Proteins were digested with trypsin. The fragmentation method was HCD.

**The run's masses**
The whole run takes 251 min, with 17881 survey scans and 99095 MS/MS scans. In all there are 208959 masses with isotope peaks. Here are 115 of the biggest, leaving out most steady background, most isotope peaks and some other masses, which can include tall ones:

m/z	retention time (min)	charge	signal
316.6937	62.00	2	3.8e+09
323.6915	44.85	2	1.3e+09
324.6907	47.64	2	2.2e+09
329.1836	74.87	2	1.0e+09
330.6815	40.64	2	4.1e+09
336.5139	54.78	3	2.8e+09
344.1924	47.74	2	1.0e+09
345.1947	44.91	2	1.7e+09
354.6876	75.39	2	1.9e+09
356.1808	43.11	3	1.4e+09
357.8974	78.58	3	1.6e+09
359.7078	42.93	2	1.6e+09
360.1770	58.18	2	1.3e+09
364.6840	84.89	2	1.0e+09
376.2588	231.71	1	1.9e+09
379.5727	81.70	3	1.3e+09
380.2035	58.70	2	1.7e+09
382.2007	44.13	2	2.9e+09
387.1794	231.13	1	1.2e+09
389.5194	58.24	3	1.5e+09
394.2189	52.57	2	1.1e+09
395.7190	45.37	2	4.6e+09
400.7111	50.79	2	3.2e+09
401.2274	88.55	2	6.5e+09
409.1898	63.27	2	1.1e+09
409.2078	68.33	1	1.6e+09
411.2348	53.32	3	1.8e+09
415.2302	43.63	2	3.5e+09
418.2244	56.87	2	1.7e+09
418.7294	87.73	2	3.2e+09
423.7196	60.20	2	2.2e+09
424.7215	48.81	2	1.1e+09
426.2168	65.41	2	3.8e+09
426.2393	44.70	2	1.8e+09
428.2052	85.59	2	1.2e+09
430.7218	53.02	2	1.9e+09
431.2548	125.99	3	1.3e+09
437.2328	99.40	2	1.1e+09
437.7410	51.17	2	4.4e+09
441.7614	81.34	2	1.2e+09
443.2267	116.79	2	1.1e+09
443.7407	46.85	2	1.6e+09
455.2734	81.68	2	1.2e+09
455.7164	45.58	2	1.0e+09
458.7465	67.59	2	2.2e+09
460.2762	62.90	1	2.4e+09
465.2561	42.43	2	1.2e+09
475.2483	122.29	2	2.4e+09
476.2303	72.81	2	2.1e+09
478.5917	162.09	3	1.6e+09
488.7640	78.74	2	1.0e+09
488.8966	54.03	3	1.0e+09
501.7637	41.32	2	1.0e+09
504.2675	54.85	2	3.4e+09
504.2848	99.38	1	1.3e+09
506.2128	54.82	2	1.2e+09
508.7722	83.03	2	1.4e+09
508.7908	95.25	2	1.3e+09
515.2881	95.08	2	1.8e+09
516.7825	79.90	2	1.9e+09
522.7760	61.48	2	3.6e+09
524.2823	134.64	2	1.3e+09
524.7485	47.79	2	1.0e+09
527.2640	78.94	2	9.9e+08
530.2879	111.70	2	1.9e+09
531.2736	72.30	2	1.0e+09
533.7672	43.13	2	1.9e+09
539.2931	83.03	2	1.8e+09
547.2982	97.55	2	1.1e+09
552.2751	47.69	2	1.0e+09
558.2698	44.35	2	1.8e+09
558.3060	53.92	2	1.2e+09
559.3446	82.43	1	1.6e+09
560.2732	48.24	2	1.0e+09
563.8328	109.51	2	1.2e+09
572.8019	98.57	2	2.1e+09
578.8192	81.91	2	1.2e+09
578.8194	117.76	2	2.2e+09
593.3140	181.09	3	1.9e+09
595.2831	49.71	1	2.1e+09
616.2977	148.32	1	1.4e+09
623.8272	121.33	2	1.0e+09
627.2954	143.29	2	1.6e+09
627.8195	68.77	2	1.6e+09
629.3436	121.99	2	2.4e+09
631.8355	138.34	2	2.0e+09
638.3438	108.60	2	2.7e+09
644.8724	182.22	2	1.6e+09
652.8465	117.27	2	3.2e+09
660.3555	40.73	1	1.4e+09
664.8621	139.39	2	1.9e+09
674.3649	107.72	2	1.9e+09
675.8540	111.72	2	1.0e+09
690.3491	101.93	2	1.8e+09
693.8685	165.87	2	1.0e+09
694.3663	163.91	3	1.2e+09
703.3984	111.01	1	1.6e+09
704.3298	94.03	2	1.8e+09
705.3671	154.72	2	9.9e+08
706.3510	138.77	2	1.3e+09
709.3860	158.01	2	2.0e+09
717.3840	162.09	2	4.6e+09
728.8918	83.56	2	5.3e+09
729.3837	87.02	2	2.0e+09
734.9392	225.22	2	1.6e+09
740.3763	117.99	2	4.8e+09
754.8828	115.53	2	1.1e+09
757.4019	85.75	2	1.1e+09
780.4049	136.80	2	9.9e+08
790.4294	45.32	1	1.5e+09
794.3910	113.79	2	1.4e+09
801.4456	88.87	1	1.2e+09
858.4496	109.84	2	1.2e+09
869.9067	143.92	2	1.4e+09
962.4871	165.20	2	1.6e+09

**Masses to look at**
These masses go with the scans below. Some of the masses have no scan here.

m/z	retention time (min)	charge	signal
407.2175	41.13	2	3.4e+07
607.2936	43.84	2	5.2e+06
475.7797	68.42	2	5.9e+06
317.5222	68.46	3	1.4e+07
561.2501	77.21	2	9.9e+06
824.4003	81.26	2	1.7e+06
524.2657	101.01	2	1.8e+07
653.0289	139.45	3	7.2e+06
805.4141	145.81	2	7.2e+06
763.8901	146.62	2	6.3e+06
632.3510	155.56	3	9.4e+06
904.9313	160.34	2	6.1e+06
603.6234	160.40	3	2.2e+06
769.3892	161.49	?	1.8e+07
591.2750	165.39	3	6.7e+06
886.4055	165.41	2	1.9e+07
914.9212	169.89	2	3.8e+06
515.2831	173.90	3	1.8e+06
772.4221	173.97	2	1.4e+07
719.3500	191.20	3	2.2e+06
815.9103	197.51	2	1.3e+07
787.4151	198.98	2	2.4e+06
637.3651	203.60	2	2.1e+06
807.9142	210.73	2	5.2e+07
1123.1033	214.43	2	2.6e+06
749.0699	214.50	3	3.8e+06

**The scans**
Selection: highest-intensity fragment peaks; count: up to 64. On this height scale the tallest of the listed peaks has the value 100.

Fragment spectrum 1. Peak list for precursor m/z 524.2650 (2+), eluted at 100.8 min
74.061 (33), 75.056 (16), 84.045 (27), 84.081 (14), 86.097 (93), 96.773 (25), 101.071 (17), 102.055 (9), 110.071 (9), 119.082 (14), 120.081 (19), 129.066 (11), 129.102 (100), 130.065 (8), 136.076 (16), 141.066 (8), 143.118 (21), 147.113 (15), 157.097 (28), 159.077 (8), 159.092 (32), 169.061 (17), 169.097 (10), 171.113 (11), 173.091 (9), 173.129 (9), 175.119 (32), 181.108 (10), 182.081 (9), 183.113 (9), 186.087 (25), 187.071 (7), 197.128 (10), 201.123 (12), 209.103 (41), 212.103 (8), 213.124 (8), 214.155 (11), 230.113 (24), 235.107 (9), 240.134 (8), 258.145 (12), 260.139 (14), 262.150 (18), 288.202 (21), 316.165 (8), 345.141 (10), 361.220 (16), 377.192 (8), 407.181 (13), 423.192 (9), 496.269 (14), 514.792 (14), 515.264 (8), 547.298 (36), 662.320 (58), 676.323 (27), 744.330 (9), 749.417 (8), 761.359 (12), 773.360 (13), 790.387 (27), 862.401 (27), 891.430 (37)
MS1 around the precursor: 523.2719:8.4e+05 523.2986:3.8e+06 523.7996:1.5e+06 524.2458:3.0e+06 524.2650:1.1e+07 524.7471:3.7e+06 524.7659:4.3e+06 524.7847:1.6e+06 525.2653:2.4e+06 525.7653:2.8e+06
Marked peaks: a2 (129.102); y5 (662.320); y7 (891.430); y4 (547.298); Imm-T (74.061); y1 (175.119); Imm-W (159.092); b2 (157.097); Imm-Q-NH3 (84.045); y6 (790.387); y2 (262.150); Imm-Q (101.071); y3 (361.220); y6-NH3 (773.360); b3 (258.145); int TQD (345.141); b3-H2O (240.134); parent-H2O^2 (515.264)
Call: GVTQDWVSR
Match confidence: 99%

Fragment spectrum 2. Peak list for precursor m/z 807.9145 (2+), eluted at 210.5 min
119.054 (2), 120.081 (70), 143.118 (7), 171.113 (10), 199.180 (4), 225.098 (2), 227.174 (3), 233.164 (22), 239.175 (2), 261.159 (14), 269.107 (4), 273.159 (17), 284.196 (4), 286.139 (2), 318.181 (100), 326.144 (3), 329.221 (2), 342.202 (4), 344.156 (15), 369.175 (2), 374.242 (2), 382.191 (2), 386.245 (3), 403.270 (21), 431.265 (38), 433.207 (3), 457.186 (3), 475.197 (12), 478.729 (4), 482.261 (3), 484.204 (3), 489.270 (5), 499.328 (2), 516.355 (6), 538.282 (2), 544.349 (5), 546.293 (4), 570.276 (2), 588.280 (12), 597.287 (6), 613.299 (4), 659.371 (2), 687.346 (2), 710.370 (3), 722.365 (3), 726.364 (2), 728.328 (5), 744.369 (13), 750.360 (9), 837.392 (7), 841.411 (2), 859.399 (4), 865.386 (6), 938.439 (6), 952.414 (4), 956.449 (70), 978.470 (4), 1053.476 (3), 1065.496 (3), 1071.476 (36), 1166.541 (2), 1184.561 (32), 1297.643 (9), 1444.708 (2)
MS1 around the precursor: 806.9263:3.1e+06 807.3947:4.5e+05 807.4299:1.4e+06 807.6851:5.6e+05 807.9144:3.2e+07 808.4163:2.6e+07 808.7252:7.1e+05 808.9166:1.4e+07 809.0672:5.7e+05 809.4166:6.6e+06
Marked peaks: b3 (318.181); y9 (956.449); Imm-F (120.081); b4 (431.265); y10 (1071.476); y11 (1184.561); int LF-CO (233.164); a4 (403.270); y3 (344.156); int LF (261.159); y7 (744.369); y4 (475.197); y5 (588.280); b2 (171.113); y12 (1297.643); a2 (143.118); y9-H2O (938.439); a5 (516.355); b5 (544.349); int FIID (489.270); int MH (269.107); y9^2 (478.729); int IID (342.202); int II-CO (199.180); int PDGVIM (613.299); y8 (859.399); y3-H2O (326.144); y4-H2O (457.186); int PDGVI (482.261); int II (227.174); int PDGV (369.175); y11-H2O (1166.541); int HS (225.098); int LFI (374.242); b6 (659.371); y7-H2O (726.364); int IMH (382.191); y5-H2O (570.276); y13 (1444.708); y6 (687.346)
Call: GLFIIDPDGVIMHST
Match confidence: 99%

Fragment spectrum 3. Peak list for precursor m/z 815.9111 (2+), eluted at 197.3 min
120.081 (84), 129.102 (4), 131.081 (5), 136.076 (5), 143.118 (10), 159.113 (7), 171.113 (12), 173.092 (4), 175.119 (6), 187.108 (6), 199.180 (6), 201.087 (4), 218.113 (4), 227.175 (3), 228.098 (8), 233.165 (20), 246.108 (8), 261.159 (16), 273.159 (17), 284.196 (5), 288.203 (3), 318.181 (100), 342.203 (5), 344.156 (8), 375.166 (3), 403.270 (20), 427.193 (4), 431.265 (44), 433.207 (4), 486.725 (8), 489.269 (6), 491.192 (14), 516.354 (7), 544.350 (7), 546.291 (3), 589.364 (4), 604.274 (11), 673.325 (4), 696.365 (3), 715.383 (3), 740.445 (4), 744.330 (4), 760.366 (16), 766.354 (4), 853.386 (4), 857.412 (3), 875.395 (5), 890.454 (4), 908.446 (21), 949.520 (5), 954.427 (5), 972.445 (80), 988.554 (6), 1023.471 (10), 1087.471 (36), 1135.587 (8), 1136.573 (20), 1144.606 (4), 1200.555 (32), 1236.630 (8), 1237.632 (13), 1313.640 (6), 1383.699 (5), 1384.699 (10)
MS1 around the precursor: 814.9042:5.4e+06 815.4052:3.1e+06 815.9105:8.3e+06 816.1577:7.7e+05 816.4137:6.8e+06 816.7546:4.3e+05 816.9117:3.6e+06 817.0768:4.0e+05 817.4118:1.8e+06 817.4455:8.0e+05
Relative to scan 2, this peptide measures about 15.99 Da heavier. The peaks in common include scan 2's b2, b3, b4, b5 and y3. Shifted by that mass: scan 2's y4 to 491.192, y5 to 604.274, y7 to 760.366, y8 to 875.395, y9 to 972.445.
Marked peaks: b3 (318.181); Imm-F (120.081); y9 (972.445); b4 (431.265); y10 (1087.471); y11 (1200.555); y9-CH4SO (908.446); a4 (403.270); int LF-CO (233.165); y7 (760.366); int LF (261.159); y4 (491.192); b2 (171.113); y5 (604.274); y10-CH4SO (1023.471); a2 (143.118); y3 (344.156); y9^2 (486.725); b5 (544.350); a5 (516.354); int II-CO (199.180); y12 (1313.640); int FIID (489.269); y9-H2O (954.427); y8 (875.395); int IID (342.203); y4-CH4SO (427.193); y7-CH4SO (696.365); int II (227.175)
Call: GLFIIDPDGVIM[Oxidation]HST
Match confidence: 99%

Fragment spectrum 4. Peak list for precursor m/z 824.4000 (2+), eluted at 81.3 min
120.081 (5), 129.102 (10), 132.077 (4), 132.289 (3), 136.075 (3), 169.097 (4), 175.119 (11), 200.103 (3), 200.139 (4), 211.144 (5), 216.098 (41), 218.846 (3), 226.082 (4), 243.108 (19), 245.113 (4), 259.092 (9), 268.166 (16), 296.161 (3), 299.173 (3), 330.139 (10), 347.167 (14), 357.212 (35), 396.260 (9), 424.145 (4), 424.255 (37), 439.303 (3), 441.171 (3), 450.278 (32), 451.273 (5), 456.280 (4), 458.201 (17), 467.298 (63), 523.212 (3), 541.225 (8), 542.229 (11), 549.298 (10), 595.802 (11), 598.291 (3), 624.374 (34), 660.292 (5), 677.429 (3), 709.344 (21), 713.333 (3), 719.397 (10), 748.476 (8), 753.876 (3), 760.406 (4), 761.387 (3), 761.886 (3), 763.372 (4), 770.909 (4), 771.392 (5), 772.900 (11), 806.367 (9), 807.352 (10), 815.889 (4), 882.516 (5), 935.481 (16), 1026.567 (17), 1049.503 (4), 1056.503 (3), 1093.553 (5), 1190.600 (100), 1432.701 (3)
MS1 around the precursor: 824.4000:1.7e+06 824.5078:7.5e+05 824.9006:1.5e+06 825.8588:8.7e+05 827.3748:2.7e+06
Marked peaks: y12 (1190.600); b2 (216.098); int AVVS (357.212); b4 (458.201); y9 (935.481); y1 (175.119); y12^2 (595.802); y5 (549.298); y7 (719.397); b3 (330.139); y11 (1093.553); parent-NH3^2 (815.889); b4-NH3 (441.171); y14 (1432.701)
Call: SQNQPSASEAVVSSTR
Match confidence: 99%

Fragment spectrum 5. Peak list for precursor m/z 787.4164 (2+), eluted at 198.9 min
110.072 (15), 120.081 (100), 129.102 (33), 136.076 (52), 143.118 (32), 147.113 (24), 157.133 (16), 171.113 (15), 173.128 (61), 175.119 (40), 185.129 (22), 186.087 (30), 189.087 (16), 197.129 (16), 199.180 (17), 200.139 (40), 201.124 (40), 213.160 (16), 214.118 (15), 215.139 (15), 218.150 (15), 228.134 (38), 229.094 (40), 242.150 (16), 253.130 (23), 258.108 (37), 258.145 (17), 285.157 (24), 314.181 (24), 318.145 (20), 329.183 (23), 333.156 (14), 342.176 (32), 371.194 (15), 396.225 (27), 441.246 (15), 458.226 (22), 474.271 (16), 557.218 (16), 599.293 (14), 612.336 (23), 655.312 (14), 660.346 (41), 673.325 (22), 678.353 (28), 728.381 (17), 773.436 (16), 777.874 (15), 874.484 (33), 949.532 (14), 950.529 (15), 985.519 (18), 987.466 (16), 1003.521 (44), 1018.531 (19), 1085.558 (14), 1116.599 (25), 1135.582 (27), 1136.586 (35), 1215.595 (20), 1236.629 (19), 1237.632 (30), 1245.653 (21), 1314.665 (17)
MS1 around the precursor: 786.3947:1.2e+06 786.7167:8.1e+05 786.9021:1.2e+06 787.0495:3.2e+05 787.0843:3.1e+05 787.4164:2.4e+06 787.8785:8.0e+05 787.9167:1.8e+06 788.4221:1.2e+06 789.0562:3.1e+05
Marked peaks: a2 (173.128); y8 (1003.521); y5 (660.346); y2-H2O (200.139); b2 (201.124); y1-H2O (129.102); y7 (874.484); y11-H2O^2 (678.353); y9 (1116.599); y1 (147.113); b3 (329.183); b4 (458.226); y10 (1245.653); y8-H2O (985.519); y6 (773.436); y4 (474.271); int IQE (371.194); y2 (218.150)
Call: SIQELETLWQQAK
Match confidence: 99%

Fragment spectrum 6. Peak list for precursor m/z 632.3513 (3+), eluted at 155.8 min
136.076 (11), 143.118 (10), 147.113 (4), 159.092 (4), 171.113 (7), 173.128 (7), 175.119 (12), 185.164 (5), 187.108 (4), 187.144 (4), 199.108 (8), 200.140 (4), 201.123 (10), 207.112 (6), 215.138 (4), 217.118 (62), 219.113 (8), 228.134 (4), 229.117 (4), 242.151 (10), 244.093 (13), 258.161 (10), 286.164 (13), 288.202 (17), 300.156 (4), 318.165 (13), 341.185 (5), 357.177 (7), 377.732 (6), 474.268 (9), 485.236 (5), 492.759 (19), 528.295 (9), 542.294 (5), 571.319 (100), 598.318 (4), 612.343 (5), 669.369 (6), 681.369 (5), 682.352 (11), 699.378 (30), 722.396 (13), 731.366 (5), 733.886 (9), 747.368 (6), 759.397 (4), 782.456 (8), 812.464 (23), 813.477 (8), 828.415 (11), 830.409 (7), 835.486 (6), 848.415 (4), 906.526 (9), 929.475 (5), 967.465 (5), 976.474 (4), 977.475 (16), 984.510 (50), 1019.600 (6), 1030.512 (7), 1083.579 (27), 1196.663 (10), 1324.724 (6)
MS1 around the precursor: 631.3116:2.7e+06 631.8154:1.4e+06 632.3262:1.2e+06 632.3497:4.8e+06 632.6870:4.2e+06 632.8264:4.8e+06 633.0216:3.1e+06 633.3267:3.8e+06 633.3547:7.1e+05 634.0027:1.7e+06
Marked peaks: y5 (571.319); b9 (984.510); y6 (699.378); b10 (1083.579); y7 (812.464); b9^2 (492.759); y2 (288.202); y5^2 (286.164); y1 (175.119); y6-NH3 (682.352); int LS (201.123); b11 (1196.663); int LQ (242.151); int GL-CO (143.118); y4 (474.268); b7 (782.456); int GL (171.113); int LS-CO (173.128); b6 (669.369); b12 (1324.724); y6-H2O^2 (341.185); b10^2 (542.294); b5 (612.343); y6-H2O (681.369); int VE (229.117); b2 (228.134); int EGL (300.156); a2 (200.140)
Call: INRVEGLSDVLQPGEIR
Match confidence: 99%

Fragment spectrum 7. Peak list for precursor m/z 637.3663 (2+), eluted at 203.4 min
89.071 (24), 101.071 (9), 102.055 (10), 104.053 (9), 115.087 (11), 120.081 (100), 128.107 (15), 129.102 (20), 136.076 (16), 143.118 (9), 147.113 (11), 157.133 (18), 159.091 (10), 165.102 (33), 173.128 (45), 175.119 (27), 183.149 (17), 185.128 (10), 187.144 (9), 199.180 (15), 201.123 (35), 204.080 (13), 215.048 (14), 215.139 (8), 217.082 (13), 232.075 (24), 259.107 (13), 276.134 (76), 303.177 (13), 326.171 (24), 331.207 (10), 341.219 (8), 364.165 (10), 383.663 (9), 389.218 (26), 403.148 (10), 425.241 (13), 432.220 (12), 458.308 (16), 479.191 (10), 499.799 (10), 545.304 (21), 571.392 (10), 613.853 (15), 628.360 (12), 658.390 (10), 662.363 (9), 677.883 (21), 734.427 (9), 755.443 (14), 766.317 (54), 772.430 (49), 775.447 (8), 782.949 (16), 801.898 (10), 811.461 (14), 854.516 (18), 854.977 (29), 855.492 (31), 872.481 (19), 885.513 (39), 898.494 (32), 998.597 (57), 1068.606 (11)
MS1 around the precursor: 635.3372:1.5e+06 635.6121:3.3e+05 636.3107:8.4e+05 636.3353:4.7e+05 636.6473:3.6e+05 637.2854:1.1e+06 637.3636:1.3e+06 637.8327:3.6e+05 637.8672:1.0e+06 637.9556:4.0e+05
Marked peaks: Imm-F (120.081); b2 (276.134); y8 (998.597); y6 (772.430); y7 (885.513); y1 (175.119); b3 (389.218); y4 (545.304); b2-NH3 (259.107); y2 (303.177); y3 (432.220); parent-H2O^2 (628.360); Imm-E (102.055); y5 (658.390); y8^2 (499.799); Imm-Q (101.071); int LIN (341.219)
Call: FQLINILEQR
Match confidence: 99%

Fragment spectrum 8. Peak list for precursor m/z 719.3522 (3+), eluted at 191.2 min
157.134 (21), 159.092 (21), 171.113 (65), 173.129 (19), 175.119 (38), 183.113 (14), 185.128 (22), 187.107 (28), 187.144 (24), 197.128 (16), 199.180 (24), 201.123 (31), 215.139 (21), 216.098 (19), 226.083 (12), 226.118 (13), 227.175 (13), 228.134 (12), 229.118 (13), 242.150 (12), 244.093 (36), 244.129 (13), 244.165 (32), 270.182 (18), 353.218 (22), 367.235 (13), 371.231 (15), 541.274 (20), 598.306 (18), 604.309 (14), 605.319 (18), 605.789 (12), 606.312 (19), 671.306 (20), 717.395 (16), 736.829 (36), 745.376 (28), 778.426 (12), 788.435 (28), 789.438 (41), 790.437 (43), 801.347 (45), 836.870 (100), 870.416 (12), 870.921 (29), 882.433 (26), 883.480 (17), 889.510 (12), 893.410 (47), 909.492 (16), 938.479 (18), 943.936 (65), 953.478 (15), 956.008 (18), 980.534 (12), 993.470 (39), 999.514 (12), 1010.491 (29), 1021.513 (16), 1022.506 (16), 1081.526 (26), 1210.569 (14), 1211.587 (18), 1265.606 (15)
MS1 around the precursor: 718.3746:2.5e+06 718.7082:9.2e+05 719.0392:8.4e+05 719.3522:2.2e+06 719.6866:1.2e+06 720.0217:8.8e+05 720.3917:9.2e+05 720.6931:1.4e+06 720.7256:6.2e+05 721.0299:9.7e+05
Marked peaks: y15^2 (836.870); y17^2 (943.936); b2 (171.113); y16^2 (893.410); y14^2 (801.347); y18^2 (993.470); y1 (175.119); y13^2 (736.829); int VT (201.123); y9 (1010.491); y6 (745.376); y7 (882.433); y10 (1081.526); int TL-CO (187.144); int LA (185.128); b4-H2O (353.218); int LA-CO (157.134); int TL (215.139); y12^2 (671.306); int VT-CO (173.129); y5 (598.306); b3 (270.182); int TL-H2O (197.128); b4 (371.231); y8 (953.478); y11 (1210.569); int VT-H2O (183.113); y11^2 (605.789)
Call: AVVTLAEMMEAGAHFGHQTR
Match confidence: 99%

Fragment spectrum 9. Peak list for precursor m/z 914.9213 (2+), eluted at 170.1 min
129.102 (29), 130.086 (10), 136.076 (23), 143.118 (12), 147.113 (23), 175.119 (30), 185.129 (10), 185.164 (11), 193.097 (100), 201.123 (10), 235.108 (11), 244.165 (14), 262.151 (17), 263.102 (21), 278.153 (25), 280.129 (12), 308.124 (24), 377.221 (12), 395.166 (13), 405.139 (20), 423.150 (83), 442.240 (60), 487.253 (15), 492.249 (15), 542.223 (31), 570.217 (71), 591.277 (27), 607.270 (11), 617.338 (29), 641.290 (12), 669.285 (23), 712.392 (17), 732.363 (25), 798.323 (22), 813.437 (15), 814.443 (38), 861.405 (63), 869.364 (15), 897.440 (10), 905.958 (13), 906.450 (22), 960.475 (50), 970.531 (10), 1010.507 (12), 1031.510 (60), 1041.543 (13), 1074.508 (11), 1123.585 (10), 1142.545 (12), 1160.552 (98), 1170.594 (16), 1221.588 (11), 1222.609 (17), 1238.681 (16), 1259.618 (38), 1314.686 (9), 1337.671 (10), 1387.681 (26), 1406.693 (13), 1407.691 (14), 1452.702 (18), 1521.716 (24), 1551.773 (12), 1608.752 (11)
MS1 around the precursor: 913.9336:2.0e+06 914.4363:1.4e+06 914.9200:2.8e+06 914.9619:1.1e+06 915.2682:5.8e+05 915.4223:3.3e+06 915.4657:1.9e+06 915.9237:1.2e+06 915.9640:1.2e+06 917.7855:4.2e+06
Marked peaks: a1 (193.097); y10 (1160.552); b3 (423.150); b4 (570.217); y7 (861.405); y9 (1031.510); y8 (960.475); y11 (1259.618); a4 (542.223); y1 (175.119); y5 (617.338); y6 (732.363); b2 (308.124); y13 (1521.716); b5 (669.285); Imm-Y (136.076); b6 (798.323); int DF (263.102); b3-H2O (405.139); y2 (262.151); b7 (869.364); y12 13C (1407.691); y12 (1406.693); a5 (641.290); y10-H2O (1142.545); a2 (280.129); int DF-CO (235.108); y14 (1608.752); int IS (201.123)
Call: [Carbamidomethyl]-YSDFVEAVEDNQISR
Match confidence: 90%

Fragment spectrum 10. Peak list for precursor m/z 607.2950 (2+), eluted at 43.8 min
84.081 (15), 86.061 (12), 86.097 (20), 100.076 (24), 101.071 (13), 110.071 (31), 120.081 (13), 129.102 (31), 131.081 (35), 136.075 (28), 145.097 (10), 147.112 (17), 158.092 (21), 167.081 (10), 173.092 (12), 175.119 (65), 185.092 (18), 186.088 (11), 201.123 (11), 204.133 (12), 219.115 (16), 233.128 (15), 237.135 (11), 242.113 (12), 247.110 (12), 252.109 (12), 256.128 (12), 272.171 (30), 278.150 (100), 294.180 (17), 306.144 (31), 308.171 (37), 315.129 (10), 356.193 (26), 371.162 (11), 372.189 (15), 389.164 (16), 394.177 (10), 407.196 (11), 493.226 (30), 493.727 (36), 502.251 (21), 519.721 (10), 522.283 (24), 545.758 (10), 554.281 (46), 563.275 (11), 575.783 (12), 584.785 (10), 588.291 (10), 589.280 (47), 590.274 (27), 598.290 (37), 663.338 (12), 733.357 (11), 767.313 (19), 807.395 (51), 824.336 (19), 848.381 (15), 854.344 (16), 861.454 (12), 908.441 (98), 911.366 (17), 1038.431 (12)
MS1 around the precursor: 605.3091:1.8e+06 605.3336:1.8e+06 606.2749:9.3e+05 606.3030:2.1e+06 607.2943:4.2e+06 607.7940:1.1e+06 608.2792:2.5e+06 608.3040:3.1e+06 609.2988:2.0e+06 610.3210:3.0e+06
Marked peaks: a2 (278.150); y9 (908.441); y1 (175.119); y8 (807.395); parent-H2O^2 (598.290); a1 (131.081); b2 (306.144); y1-NH3 (158.092); b9 (911.366); Imm-K-NH3 (84.081); Imm-F (120.081); y6 (663.338); b3 (407.196)
Call: [Carbamidomethyl]-TFTGSSGDTKR
Match confidence: 40%

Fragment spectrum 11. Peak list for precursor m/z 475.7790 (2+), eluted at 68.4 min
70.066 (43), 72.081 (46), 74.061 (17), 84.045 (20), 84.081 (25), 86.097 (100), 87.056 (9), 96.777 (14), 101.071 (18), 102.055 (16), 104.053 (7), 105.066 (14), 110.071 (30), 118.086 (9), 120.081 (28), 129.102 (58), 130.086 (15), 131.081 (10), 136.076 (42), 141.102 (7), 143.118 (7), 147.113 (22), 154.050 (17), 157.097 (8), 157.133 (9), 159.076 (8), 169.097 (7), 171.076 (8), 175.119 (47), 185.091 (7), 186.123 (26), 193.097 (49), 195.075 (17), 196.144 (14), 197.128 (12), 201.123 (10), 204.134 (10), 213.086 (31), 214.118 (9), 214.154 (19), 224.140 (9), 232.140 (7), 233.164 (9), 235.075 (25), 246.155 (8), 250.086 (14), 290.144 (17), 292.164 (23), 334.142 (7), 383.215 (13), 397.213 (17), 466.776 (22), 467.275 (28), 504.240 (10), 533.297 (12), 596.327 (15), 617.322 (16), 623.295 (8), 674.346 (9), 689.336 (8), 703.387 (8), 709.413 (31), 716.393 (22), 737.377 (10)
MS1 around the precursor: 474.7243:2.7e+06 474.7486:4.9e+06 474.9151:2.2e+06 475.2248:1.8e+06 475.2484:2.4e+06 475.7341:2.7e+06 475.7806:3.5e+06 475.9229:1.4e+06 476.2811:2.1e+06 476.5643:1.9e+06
Marked peaks: Imm-L/I (86.097); y1 (175.119); Imm-V (72.081); y6 (709.413); Imm-H (110.071); parent-H2O^2 (466.776); Imm-Q-NH3 (84.045); a2 (214.154); a1 (101.071); y5 (596.327); y3 (383.215); b2-H2O (224.140); Imm-N (87.056); y2 (246.155)
Call: QILNVHAR
Match confidence: 75%

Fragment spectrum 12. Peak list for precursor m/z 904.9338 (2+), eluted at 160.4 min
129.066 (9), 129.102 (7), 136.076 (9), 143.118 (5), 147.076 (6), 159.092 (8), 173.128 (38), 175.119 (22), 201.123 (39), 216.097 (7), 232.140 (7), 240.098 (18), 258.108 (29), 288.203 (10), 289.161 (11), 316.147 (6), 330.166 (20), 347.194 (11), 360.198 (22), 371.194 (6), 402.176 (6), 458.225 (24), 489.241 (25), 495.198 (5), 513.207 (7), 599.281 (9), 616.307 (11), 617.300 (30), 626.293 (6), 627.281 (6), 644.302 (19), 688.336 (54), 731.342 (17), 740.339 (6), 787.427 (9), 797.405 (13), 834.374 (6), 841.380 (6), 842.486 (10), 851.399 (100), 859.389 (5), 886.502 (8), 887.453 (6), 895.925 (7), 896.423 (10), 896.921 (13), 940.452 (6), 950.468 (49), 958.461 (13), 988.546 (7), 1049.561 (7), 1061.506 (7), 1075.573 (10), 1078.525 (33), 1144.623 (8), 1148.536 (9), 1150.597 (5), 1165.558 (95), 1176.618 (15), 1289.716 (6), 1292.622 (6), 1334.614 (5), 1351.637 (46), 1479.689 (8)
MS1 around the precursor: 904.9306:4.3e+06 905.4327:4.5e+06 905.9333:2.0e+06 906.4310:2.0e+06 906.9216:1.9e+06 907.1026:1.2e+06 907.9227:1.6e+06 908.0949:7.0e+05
Marked peaks: y7 (851.399); y10 (1165.558); y6 (688.336); y8 (950.468); y11 (1351.637); b2 (201.123); a2 (173.128); y9 (1078.525); y5 (617.300); int EQ (258.108); y4 (489.241); b4 (458.225); y1 (175.119); y3 (360.198); b3 (330.166); b5 (644.302); int EQ-H2O (240.098); b6 (731.342); parent-NH3^2 13C (896.921); b8 (958.461); a5 (616.307); y2 (289.161); parent-NH3^2 (896.423); y10-NH3 (1148.536); Imm-Y (136.076); y12 (1479.689); Imm-W (159.092); int SQ (216.097); parent-H2O^2 (895.925); y9-NH3 (1061.506); b5-NH3 (627.281); b7-H2O (841.380); b5-H2O (626.293); b8-H2O (940.452); y7-NH3 (834.374); int QWS (402.176); int LEQ (371.194); y11-NH3 (1334.614); b7 (859.389)
Call: SLEQWSQVYAQEANR
Match confidence: 99%

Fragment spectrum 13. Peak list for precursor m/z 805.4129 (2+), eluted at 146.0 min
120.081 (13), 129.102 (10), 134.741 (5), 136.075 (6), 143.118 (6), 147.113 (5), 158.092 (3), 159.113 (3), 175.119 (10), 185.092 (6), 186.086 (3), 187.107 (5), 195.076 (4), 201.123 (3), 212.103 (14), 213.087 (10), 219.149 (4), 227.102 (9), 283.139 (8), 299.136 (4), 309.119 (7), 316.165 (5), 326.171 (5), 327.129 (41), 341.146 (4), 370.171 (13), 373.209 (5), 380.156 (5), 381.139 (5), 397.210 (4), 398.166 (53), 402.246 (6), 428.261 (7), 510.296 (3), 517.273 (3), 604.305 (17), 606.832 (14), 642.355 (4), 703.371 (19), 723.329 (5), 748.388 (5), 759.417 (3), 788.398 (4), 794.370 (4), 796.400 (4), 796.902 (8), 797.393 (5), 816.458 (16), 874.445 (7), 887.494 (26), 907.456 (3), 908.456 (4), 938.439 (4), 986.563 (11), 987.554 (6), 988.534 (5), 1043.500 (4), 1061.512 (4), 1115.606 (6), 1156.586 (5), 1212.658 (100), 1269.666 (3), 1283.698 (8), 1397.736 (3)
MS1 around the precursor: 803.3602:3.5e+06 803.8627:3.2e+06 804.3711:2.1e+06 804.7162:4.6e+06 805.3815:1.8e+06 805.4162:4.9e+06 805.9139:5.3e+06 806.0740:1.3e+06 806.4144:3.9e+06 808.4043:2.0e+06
Marked peaks: y11 (1212.658); b4 (398.166); b3 (327.129); y8 (887.494); y6 (703.371); y5 (604.305); y7 (816.458); int PN (212.103); y11^2 (606.832); a4 (370.171); y9 (986.563); b2 (213.087); y1 (175.119); int PE (227.102); y12 (1283.698); parent-NH3^2 (796.902); int PNA (283.139); b3-H2O (309.119); a2 (185.092); y3 (402.246); y10 (1115.606); b7 (723.329); b4-H2O (380.156); b4-NH3 (381.139); int VS (187.107); int PEV (326.171); parent-H2O^2 (796.400); int APEV (397.210); b8 (794.370); a3 (299.136); b2-H2O (195.076); y12^2 (642.355); y4 (517.273); int VS-CO (159.113); int NA (186.086); b9 (907.456); y1-NH3 (158.092); y13 (1397.736)
Call: DPNAPEVALVSDQVR
Match confidence: 99%

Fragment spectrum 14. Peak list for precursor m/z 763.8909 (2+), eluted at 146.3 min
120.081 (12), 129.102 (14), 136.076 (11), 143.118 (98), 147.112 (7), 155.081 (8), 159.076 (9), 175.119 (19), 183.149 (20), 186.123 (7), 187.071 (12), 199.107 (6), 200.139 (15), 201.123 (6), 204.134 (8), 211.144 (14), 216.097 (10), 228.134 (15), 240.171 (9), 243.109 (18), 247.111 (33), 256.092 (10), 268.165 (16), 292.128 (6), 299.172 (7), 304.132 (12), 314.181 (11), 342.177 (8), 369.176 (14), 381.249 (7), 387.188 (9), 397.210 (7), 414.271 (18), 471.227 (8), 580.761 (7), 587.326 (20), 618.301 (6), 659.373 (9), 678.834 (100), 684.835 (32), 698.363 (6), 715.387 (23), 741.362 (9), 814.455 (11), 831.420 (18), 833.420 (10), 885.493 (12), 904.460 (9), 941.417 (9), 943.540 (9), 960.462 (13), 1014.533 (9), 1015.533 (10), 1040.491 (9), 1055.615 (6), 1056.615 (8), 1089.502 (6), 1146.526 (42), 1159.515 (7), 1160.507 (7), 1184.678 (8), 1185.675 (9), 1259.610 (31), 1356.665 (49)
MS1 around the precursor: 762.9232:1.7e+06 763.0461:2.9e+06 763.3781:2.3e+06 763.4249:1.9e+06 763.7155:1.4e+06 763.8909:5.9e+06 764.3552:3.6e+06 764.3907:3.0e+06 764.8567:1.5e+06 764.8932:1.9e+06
Marked peaks: y12^2 (678.834); a1 (143.118); y12 (1356.665); y10 (1146.526); y11 (1259.610); int PL-CO (183.149); y1 (175.119); y7 (831.420); b2 (268.165); int PL (211.144); y8 (960.462); int GE (187.071); a2 (240.171); y5 (659.373); int GE-CO (159.076); int PLGE (397.210); b3 (381.249); y9 (1089.502)
Call: [Carbamidomethyl]-IPLGEEGDELIER
Match confidence: 85%

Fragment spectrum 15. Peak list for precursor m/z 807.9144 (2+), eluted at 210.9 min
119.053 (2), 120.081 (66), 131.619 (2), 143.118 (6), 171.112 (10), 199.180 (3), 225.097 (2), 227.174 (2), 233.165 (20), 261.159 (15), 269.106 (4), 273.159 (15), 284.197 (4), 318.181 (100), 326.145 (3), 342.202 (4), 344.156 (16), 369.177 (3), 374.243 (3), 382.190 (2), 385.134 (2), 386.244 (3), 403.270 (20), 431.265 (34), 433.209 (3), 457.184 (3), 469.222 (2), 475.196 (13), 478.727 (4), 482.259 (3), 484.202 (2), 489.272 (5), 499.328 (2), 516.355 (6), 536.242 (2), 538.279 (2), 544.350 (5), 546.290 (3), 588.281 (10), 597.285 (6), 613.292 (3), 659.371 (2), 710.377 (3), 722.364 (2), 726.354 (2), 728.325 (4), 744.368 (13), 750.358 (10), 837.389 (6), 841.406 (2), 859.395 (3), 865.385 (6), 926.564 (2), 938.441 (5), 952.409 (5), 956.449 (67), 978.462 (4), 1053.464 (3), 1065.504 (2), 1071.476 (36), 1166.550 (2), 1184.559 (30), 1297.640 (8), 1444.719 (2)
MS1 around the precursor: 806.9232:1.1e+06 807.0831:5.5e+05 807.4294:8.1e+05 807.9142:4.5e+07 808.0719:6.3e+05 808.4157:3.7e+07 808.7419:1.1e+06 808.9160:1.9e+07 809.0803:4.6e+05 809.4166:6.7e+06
The same precursor as scan 2 and at about the same time. Shared peaks include scan 2's y7, y8, y9, y9^2, y10, y11, y12 and y13.
Marked peaks: b3 (318.181); y9 (956.449); Imm-F (120.081); y10 (1071.476); b4 (431.265); y11 (1184.559); a4 (403.270); int LF-CO (233.165); y3 (344.156); int LF (261.159); y7 (744.368); y4 (475.196); b2 (171.112); y5 (588.281); y12 (1297.640); a2 (143.118); a5 (516.355); b5 (544.350); y9-H2O (938.441); int FIID (489.272); y9^2 (478.727); int MH (269.106); int IID (342.202); int II-CO (199.180); y8 (859.395); y10-H2O (1053.464); y3-H2O (326.145); y4-H2O (457.184); int PDGVI (482.259); int LFI (374.243); int PDGV (369.177); int IMH (382.190); int II (227.174); b6 (659.371); y11-H2O (1166.550); int IMHS (469.222); y13 (1444.719); int DPDG (385.134); y10^2 (536.242); int HS (225.097); y7-H2O (726.354)
Call: GLFIIDPDGVIMHST
Match confidence: 99%

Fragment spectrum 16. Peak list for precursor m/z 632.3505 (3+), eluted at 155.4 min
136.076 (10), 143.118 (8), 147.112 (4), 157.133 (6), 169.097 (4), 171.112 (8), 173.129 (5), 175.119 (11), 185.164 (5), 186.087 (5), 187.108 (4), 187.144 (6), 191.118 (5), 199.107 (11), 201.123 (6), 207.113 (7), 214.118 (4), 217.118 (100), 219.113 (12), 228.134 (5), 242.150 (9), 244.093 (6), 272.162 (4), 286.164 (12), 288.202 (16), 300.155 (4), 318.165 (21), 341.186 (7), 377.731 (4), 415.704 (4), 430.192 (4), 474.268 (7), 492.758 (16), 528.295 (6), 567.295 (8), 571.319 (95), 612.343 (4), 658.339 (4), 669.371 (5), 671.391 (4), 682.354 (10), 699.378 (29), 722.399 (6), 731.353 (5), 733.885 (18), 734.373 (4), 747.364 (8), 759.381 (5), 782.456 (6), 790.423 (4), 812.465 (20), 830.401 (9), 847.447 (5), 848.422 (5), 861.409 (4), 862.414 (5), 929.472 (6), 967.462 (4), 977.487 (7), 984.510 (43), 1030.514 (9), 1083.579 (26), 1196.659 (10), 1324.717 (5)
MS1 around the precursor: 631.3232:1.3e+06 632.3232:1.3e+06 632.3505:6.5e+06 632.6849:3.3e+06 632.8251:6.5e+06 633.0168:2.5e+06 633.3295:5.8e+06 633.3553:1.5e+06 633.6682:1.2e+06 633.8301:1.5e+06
Same precursor as scan 6 and at about the same time. Recurring here: that scan's b12, y1, y2, y4, y5, y5^2, y6 and y7.
Marked peaks: y5 (571.319); b9 (984.510); y6 (699.378); b10 (1083.579); y7 (812.465); b9^2 (492.758); y2 (288.202); y5^2 (286.164); y1 (175.119); y6-NH3 (682.354); b11 (1196.659); int LQ (242.150); int GL-CO (143.118); int GL (171.112); y4 (474.268); y6-H2O^2 (341.186); b7 (782.456); int LS (201.123); b2 (228.134); b12 (1324.717); b6 (669.371); int LS-CO (173.129); int EGL (300.155); b5 (612.343)
Call: INRVEGLSDVLQPGEIR
Match confidence: 99%

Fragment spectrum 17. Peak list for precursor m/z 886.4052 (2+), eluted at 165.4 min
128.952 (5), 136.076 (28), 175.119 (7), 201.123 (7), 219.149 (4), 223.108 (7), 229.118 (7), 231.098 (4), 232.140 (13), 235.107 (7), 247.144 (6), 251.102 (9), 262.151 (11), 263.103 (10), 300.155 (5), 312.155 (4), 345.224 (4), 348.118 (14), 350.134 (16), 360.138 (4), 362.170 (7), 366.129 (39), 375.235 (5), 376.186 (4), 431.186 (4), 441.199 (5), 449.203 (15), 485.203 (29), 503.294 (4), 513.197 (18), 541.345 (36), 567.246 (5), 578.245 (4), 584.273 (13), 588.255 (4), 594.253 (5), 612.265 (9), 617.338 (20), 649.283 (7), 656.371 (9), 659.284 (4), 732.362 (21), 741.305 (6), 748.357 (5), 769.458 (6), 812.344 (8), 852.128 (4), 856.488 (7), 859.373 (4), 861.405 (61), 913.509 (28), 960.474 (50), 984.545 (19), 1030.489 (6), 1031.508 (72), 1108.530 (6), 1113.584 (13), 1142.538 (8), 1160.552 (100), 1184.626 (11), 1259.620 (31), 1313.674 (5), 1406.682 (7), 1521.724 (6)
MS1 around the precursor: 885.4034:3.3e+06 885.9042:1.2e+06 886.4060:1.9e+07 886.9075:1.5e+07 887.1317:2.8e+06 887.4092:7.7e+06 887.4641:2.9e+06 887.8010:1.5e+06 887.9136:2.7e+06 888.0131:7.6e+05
Against scan 9, the neutral mass is about 57.03 Da lighter. Recurring here: scan 9's y6, y7, y8, y9, y10, y11, y12 and y13. Shifted by that mass: that scan's b4 to 513.197, b5 to 612.265, b6 to 741.305, b7 to 812.344.
Marked peaks: y10 (1160.552); y9 (1031.508); y7 (861.405); y8 (960.474); b3 (366.129); y11 (1259.620); a4 (485.203); Imm-Y (136.076); y6 (732.362); y5 (617.338); b4 (513.197); int SDF (350.134); int SDFV (449.203); b3-H2O (348.118); a5 (584.273); y2 (262.151); int DF (263.103); b2 (251.102); b5 (612.265); y10-H2O (1142.538); b7 (812.344); int VE (229.118); y1 (175.119); y12 (1406.682); int IS (201.123); a2 (223.108); int DF-CO (235.107); int DFV (362.170); int FV (247.144); y13 (1521.724); b6 (741.305); b5-H2O (594.253); y3 (375.235); int VEA (300.155); int FV-CO (219.149); int FVE (376.186); y4 (503.294)
Call: YSDFVEAVEDNQISR
Match confidence: 90%

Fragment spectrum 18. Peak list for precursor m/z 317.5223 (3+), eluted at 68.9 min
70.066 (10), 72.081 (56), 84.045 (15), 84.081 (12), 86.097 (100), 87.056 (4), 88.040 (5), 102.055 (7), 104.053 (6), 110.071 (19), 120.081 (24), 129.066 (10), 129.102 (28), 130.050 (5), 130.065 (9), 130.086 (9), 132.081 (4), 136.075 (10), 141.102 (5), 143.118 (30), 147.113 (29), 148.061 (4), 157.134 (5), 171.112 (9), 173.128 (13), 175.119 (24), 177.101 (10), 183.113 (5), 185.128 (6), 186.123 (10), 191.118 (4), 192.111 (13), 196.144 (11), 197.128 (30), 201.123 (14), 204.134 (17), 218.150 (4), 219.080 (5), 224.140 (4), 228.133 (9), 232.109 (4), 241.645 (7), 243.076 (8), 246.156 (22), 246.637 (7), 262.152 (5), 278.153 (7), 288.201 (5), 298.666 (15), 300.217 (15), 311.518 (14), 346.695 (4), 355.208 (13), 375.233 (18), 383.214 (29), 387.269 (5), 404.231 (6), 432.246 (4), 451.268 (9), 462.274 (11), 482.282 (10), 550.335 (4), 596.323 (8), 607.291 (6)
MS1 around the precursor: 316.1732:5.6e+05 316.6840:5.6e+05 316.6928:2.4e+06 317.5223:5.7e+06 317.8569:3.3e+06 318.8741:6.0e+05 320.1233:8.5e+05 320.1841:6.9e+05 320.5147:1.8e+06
Marked peaks: Imm-L/I (86.097); Imm-V (72.081); y3 (383.214); y1 (175.119); y2 (246.156); Imm-H (110.071); y5^2 (298.666); Imm-Q-NH3 (84.045); parent-H2O^3 (311.518); y6^2 (355.208); y3^2 (192.111); y4 (482.282); b4-H2O (451.268); int LN (228.133); y5 (596.323); y4^2 (241.645); b2-H2O (224.140); Imm-N (87.056); b5-H2O (550.335); y6-NH3^2 (346.695)
Call: QILNVHAR
Match confidence: 99%

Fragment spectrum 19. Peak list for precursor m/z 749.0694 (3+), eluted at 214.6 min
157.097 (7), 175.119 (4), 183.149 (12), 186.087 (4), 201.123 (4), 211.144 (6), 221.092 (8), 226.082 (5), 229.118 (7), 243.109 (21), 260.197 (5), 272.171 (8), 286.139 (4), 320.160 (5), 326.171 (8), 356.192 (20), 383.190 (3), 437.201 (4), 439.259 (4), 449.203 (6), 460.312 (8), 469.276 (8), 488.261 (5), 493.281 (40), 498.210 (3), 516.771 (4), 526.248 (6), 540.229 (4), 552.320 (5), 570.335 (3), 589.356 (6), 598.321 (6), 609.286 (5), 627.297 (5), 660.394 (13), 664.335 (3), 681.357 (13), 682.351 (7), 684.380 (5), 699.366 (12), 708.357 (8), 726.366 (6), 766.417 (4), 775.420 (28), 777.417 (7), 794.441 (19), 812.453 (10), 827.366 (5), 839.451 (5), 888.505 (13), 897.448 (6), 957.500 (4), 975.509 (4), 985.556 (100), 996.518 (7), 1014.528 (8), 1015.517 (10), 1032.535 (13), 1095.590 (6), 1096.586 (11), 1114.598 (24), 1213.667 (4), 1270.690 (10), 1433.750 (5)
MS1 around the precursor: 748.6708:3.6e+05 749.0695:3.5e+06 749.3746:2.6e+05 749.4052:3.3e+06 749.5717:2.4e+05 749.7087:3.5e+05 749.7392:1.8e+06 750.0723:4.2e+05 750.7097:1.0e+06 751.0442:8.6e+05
Marked peaks: y9 (985.556); y9^2 (493.281); y7 (775.420); y10 (1114.598); b2 (243.109); b3 (356.192); b7-H2O (794.441); b9 (1032.535); y6 (660.394); b6-H2O (681.357); y8 (888.505); b6 (699.366); int PL-CO (183.149); y10-H2O (1096.586); b7 (812.453); b9-NH3 (1015.517); y12 (1270.690); b4 (469.276); b9-H2O (1014.528); int YG (221.092); int VEP (326.171); y4 (460.312); int VE (229.118); int GV (157.097); int PLDAE (526.248); int YGVE (449.203); int PL (211.144); b5 (598.321); y5 (589.356); y2 (260.197); y13 (1433.750); b2-NH3 (226.082); int YGV (320.160); int PLDAET (627.297); int GVE (286.139); y11 (1213.667); int TV (201.123); b8 (975.509); b8-H2O (957.500); int GVEP (383.190)
Call: NQLLETIYGVEPLDAETVIK
Match confidence: 99%

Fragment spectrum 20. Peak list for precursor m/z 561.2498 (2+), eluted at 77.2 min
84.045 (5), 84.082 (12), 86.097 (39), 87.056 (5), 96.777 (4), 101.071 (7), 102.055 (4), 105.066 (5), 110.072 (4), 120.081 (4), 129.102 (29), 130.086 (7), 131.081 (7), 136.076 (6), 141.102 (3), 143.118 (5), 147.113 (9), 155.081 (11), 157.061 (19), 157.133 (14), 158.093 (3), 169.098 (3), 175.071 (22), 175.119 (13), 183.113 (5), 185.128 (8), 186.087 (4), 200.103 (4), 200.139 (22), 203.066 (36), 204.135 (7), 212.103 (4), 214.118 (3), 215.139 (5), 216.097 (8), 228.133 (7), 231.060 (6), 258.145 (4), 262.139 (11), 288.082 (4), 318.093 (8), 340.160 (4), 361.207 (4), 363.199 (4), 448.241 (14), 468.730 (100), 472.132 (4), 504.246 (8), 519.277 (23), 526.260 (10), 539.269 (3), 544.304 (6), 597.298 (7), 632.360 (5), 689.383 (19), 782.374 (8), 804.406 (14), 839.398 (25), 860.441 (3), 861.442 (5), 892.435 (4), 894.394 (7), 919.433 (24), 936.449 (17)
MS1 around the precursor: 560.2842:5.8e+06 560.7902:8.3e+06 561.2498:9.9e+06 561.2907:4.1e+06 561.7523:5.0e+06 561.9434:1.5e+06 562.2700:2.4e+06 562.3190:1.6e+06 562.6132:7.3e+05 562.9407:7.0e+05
Marked peaks: Imm-L/I (86.097); b2 (203.066); y1-H2O (129.102); y9 (919.433); y5 (519.277); a2 (175.071); y7 (689.383); y8 (804.406); y4 (448.241); Imm-K-NH3 (84.082); y2 (262.139); y1 (147.113); b3 (318.093); y1-NH3 (130.086); y6 (632.360); y3 (361.207); int ASV (258.145); b5-H2O (472.132); int DDG (288.082)
Call: SDDDGLASVDK
Match confidence: 99%

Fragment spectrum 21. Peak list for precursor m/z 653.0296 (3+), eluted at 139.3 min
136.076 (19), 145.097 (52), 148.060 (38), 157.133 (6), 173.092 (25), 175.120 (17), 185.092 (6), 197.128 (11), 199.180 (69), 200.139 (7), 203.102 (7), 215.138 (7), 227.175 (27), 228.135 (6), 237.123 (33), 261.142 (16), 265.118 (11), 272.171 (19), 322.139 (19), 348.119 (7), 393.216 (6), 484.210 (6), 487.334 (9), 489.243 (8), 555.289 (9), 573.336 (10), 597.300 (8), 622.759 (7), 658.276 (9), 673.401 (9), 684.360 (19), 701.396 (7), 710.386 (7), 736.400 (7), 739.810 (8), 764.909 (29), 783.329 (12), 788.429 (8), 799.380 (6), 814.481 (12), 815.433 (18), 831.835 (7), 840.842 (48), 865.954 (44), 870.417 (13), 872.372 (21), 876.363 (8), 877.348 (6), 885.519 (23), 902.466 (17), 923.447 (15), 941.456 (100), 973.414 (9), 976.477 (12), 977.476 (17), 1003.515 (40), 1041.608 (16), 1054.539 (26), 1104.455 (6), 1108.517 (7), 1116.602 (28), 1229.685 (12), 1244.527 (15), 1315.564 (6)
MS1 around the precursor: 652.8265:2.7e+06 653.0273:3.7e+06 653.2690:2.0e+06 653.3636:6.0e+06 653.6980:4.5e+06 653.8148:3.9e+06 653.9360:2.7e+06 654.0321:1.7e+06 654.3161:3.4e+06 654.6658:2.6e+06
Marked peaks: a2 (199.180); y18^2 (865.954); y9 (1003.515); y16^2 (764.909); y10 (1116.602); b2 (227.175); y17^2 (815.433); y1 (175.120); y8 (902.466); y11 (1229.685); y4 (487.334); y6 (673.401); y7 (788.429); y15^2 (736.400); b9-H2O (710.386)
Call: LITTGGGGALLTNDADLAKR
Match confidence: 99%

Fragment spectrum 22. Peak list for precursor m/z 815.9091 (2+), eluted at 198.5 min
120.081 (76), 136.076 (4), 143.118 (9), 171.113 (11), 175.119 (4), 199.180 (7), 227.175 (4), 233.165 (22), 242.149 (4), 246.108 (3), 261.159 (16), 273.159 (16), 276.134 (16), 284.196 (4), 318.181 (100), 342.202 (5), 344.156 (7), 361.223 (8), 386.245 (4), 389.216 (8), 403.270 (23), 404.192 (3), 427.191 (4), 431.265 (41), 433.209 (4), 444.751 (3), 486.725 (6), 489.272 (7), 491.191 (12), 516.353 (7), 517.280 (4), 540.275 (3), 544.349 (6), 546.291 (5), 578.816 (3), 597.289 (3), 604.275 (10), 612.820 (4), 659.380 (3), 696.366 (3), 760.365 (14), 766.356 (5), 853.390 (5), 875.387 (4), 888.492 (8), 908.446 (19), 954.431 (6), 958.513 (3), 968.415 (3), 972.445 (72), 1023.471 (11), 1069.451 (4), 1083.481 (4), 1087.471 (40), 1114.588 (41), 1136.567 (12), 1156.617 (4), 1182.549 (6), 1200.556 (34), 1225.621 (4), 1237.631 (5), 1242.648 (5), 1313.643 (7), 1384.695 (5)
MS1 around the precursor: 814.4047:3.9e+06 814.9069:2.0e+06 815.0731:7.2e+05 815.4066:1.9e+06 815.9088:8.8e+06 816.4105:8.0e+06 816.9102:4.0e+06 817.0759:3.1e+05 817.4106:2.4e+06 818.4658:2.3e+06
Same precursor as scan 3. Recurring here: that scan's y5, y7, y8, y9, y9^2, y10, y11 and y12.
Marked peaks: b3 (318.181); Imm-F (120.081); y9 (972.445); b4 (431.265); y10 (1087.471); y11 (1200.556); a4 (403.270); int LF-CO (233.165); y9-CH4SO (908.446); int LF (261.159); y7 (760.365); y4 (491.191); b2 (171.113); y10-CH4SO (1023.471); y5 (604.275); a2 (143.118); int FIID (489.272); y3 (344.156); a5 (516.353); y12 (1313.643); int II-CO (199.180); y9^2 (486.725); b5 (544.349); y9-H2O (954.431); y11-H2O (1182.549); int IID (342.202); y10-H2O (1069.451); y8 (875.387); int II (227.175); y4-CH4SO (427.191); y7-CH4SO (696.366); b6 (659.380); y5-CH4SO (540.275)
Call: GLFIIDPDGVIM[Oxidation]HST
Match confidence: 99%

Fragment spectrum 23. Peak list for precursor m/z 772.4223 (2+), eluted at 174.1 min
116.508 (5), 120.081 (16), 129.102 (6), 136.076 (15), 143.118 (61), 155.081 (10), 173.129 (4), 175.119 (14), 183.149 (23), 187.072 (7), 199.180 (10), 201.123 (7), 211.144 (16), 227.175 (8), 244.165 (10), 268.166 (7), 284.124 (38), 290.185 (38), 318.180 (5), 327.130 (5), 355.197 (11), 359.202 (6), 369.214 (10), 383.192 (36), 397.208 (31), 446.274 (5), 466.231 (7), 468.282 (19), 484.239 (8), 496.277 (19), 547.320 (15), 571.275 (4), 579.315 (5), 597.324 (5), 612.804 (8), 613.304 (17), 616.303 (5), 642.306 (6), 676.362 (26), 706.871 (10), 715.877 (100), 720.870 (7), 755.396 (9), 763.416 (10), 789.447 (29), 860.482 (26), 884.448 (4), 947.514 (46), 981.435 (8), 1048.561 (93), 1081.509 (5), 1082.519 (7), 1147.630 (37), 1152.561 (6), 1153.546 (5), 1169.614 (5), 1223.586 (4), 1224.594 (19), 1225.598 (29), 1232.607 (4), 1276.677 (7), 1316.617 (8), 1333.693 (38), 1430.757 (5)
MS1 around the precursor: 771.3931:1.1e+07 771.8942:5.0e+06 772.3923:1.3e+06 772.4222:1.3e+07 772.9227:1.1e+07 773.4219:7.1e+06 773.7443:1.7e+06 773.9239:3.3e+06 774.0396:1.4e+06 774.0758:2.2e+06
Marked peaks: y14^2 (715.877); y10 (1048.561); y9 (947.514); y13 (1333.693); int PGE (284.124); y11 (1147.630); int PGEV (383.192); b4 (397.208); y7 (789.447); y6 (676.362); y8 (860.482); a2 (183.149); a5 (468.282); b5 (496.277); b2 (211.144); y5 (547.320); y1 (175.119); int PG (155.081); parent-H2O^2 (763.416); a4 (369.214); y14-H2O^2 (706.871); b8 (755.396); int PGEVT (484.239); y12 (1276.677); b3 (268.166); int VT (201.123); int GE (187.072); y4 (446.274); b6 (597.324); b6-H2O (579.315); y14 (1430.757); int VT-CO (173.129); int PGEVTS (571.275)
Call: LPGEVTSAIETSLAR
Match confidence: 99%

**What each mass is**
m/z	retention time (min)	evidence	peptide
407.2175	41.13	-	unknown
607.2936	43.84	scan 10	[Carbamidomethyl]-TFTGSSGDTKR (only a guess)
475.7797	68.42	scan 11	QILNVHAR (uncertain)
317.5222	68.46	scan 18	QILNVHAR
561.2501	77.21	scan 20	SDDDGLASVDK
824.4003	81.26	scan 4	SQNQPSASEAVVSSTR
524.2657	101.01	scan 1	GVTQDWVSR
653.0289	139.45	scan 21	LITTGGGGALLTNDADLAKR
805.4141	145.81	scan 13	DPNAPEVALVSDQVR
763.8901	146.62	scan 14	[Carbamidomethyl]-IPLGEEGDELIER
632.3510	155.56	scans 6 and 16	INRVEGLSDVLQPGEIR
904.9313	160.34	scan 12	SLEQWSQVYAQEANR
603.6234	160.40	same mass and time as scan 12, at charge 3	SLEQWSQVYAQEANR
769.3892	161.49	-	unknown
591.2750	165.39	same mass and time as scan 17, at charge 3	YSDFVEAVEDNQISR
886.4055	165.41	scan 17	YSDFVEAVEDNQISR
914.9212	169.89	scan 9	[Carbamidomethyl]-YSDFVEAVEDNQISR
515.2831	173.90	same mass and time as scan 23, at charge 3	LPGEVTSAIETSLAR
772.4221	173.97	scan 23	LPGEVTSAIETSLAR
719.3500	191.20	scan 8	AVVTLAEMMEAGAHFGHQTR
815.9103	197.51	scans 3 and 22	GLFIIDPDGVIM[Oxidation]HST
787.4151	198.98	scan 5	SIQELETLWQQAK
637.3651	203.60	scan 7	FQLINILEQR
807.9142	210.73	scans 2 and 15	GLFIIDPDGVIMHST
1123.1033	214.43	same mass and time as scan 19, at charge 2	NQLLETIYGVEPLDAETVIK
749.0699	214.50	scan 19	NQLLETIYGVEPLDAETVIK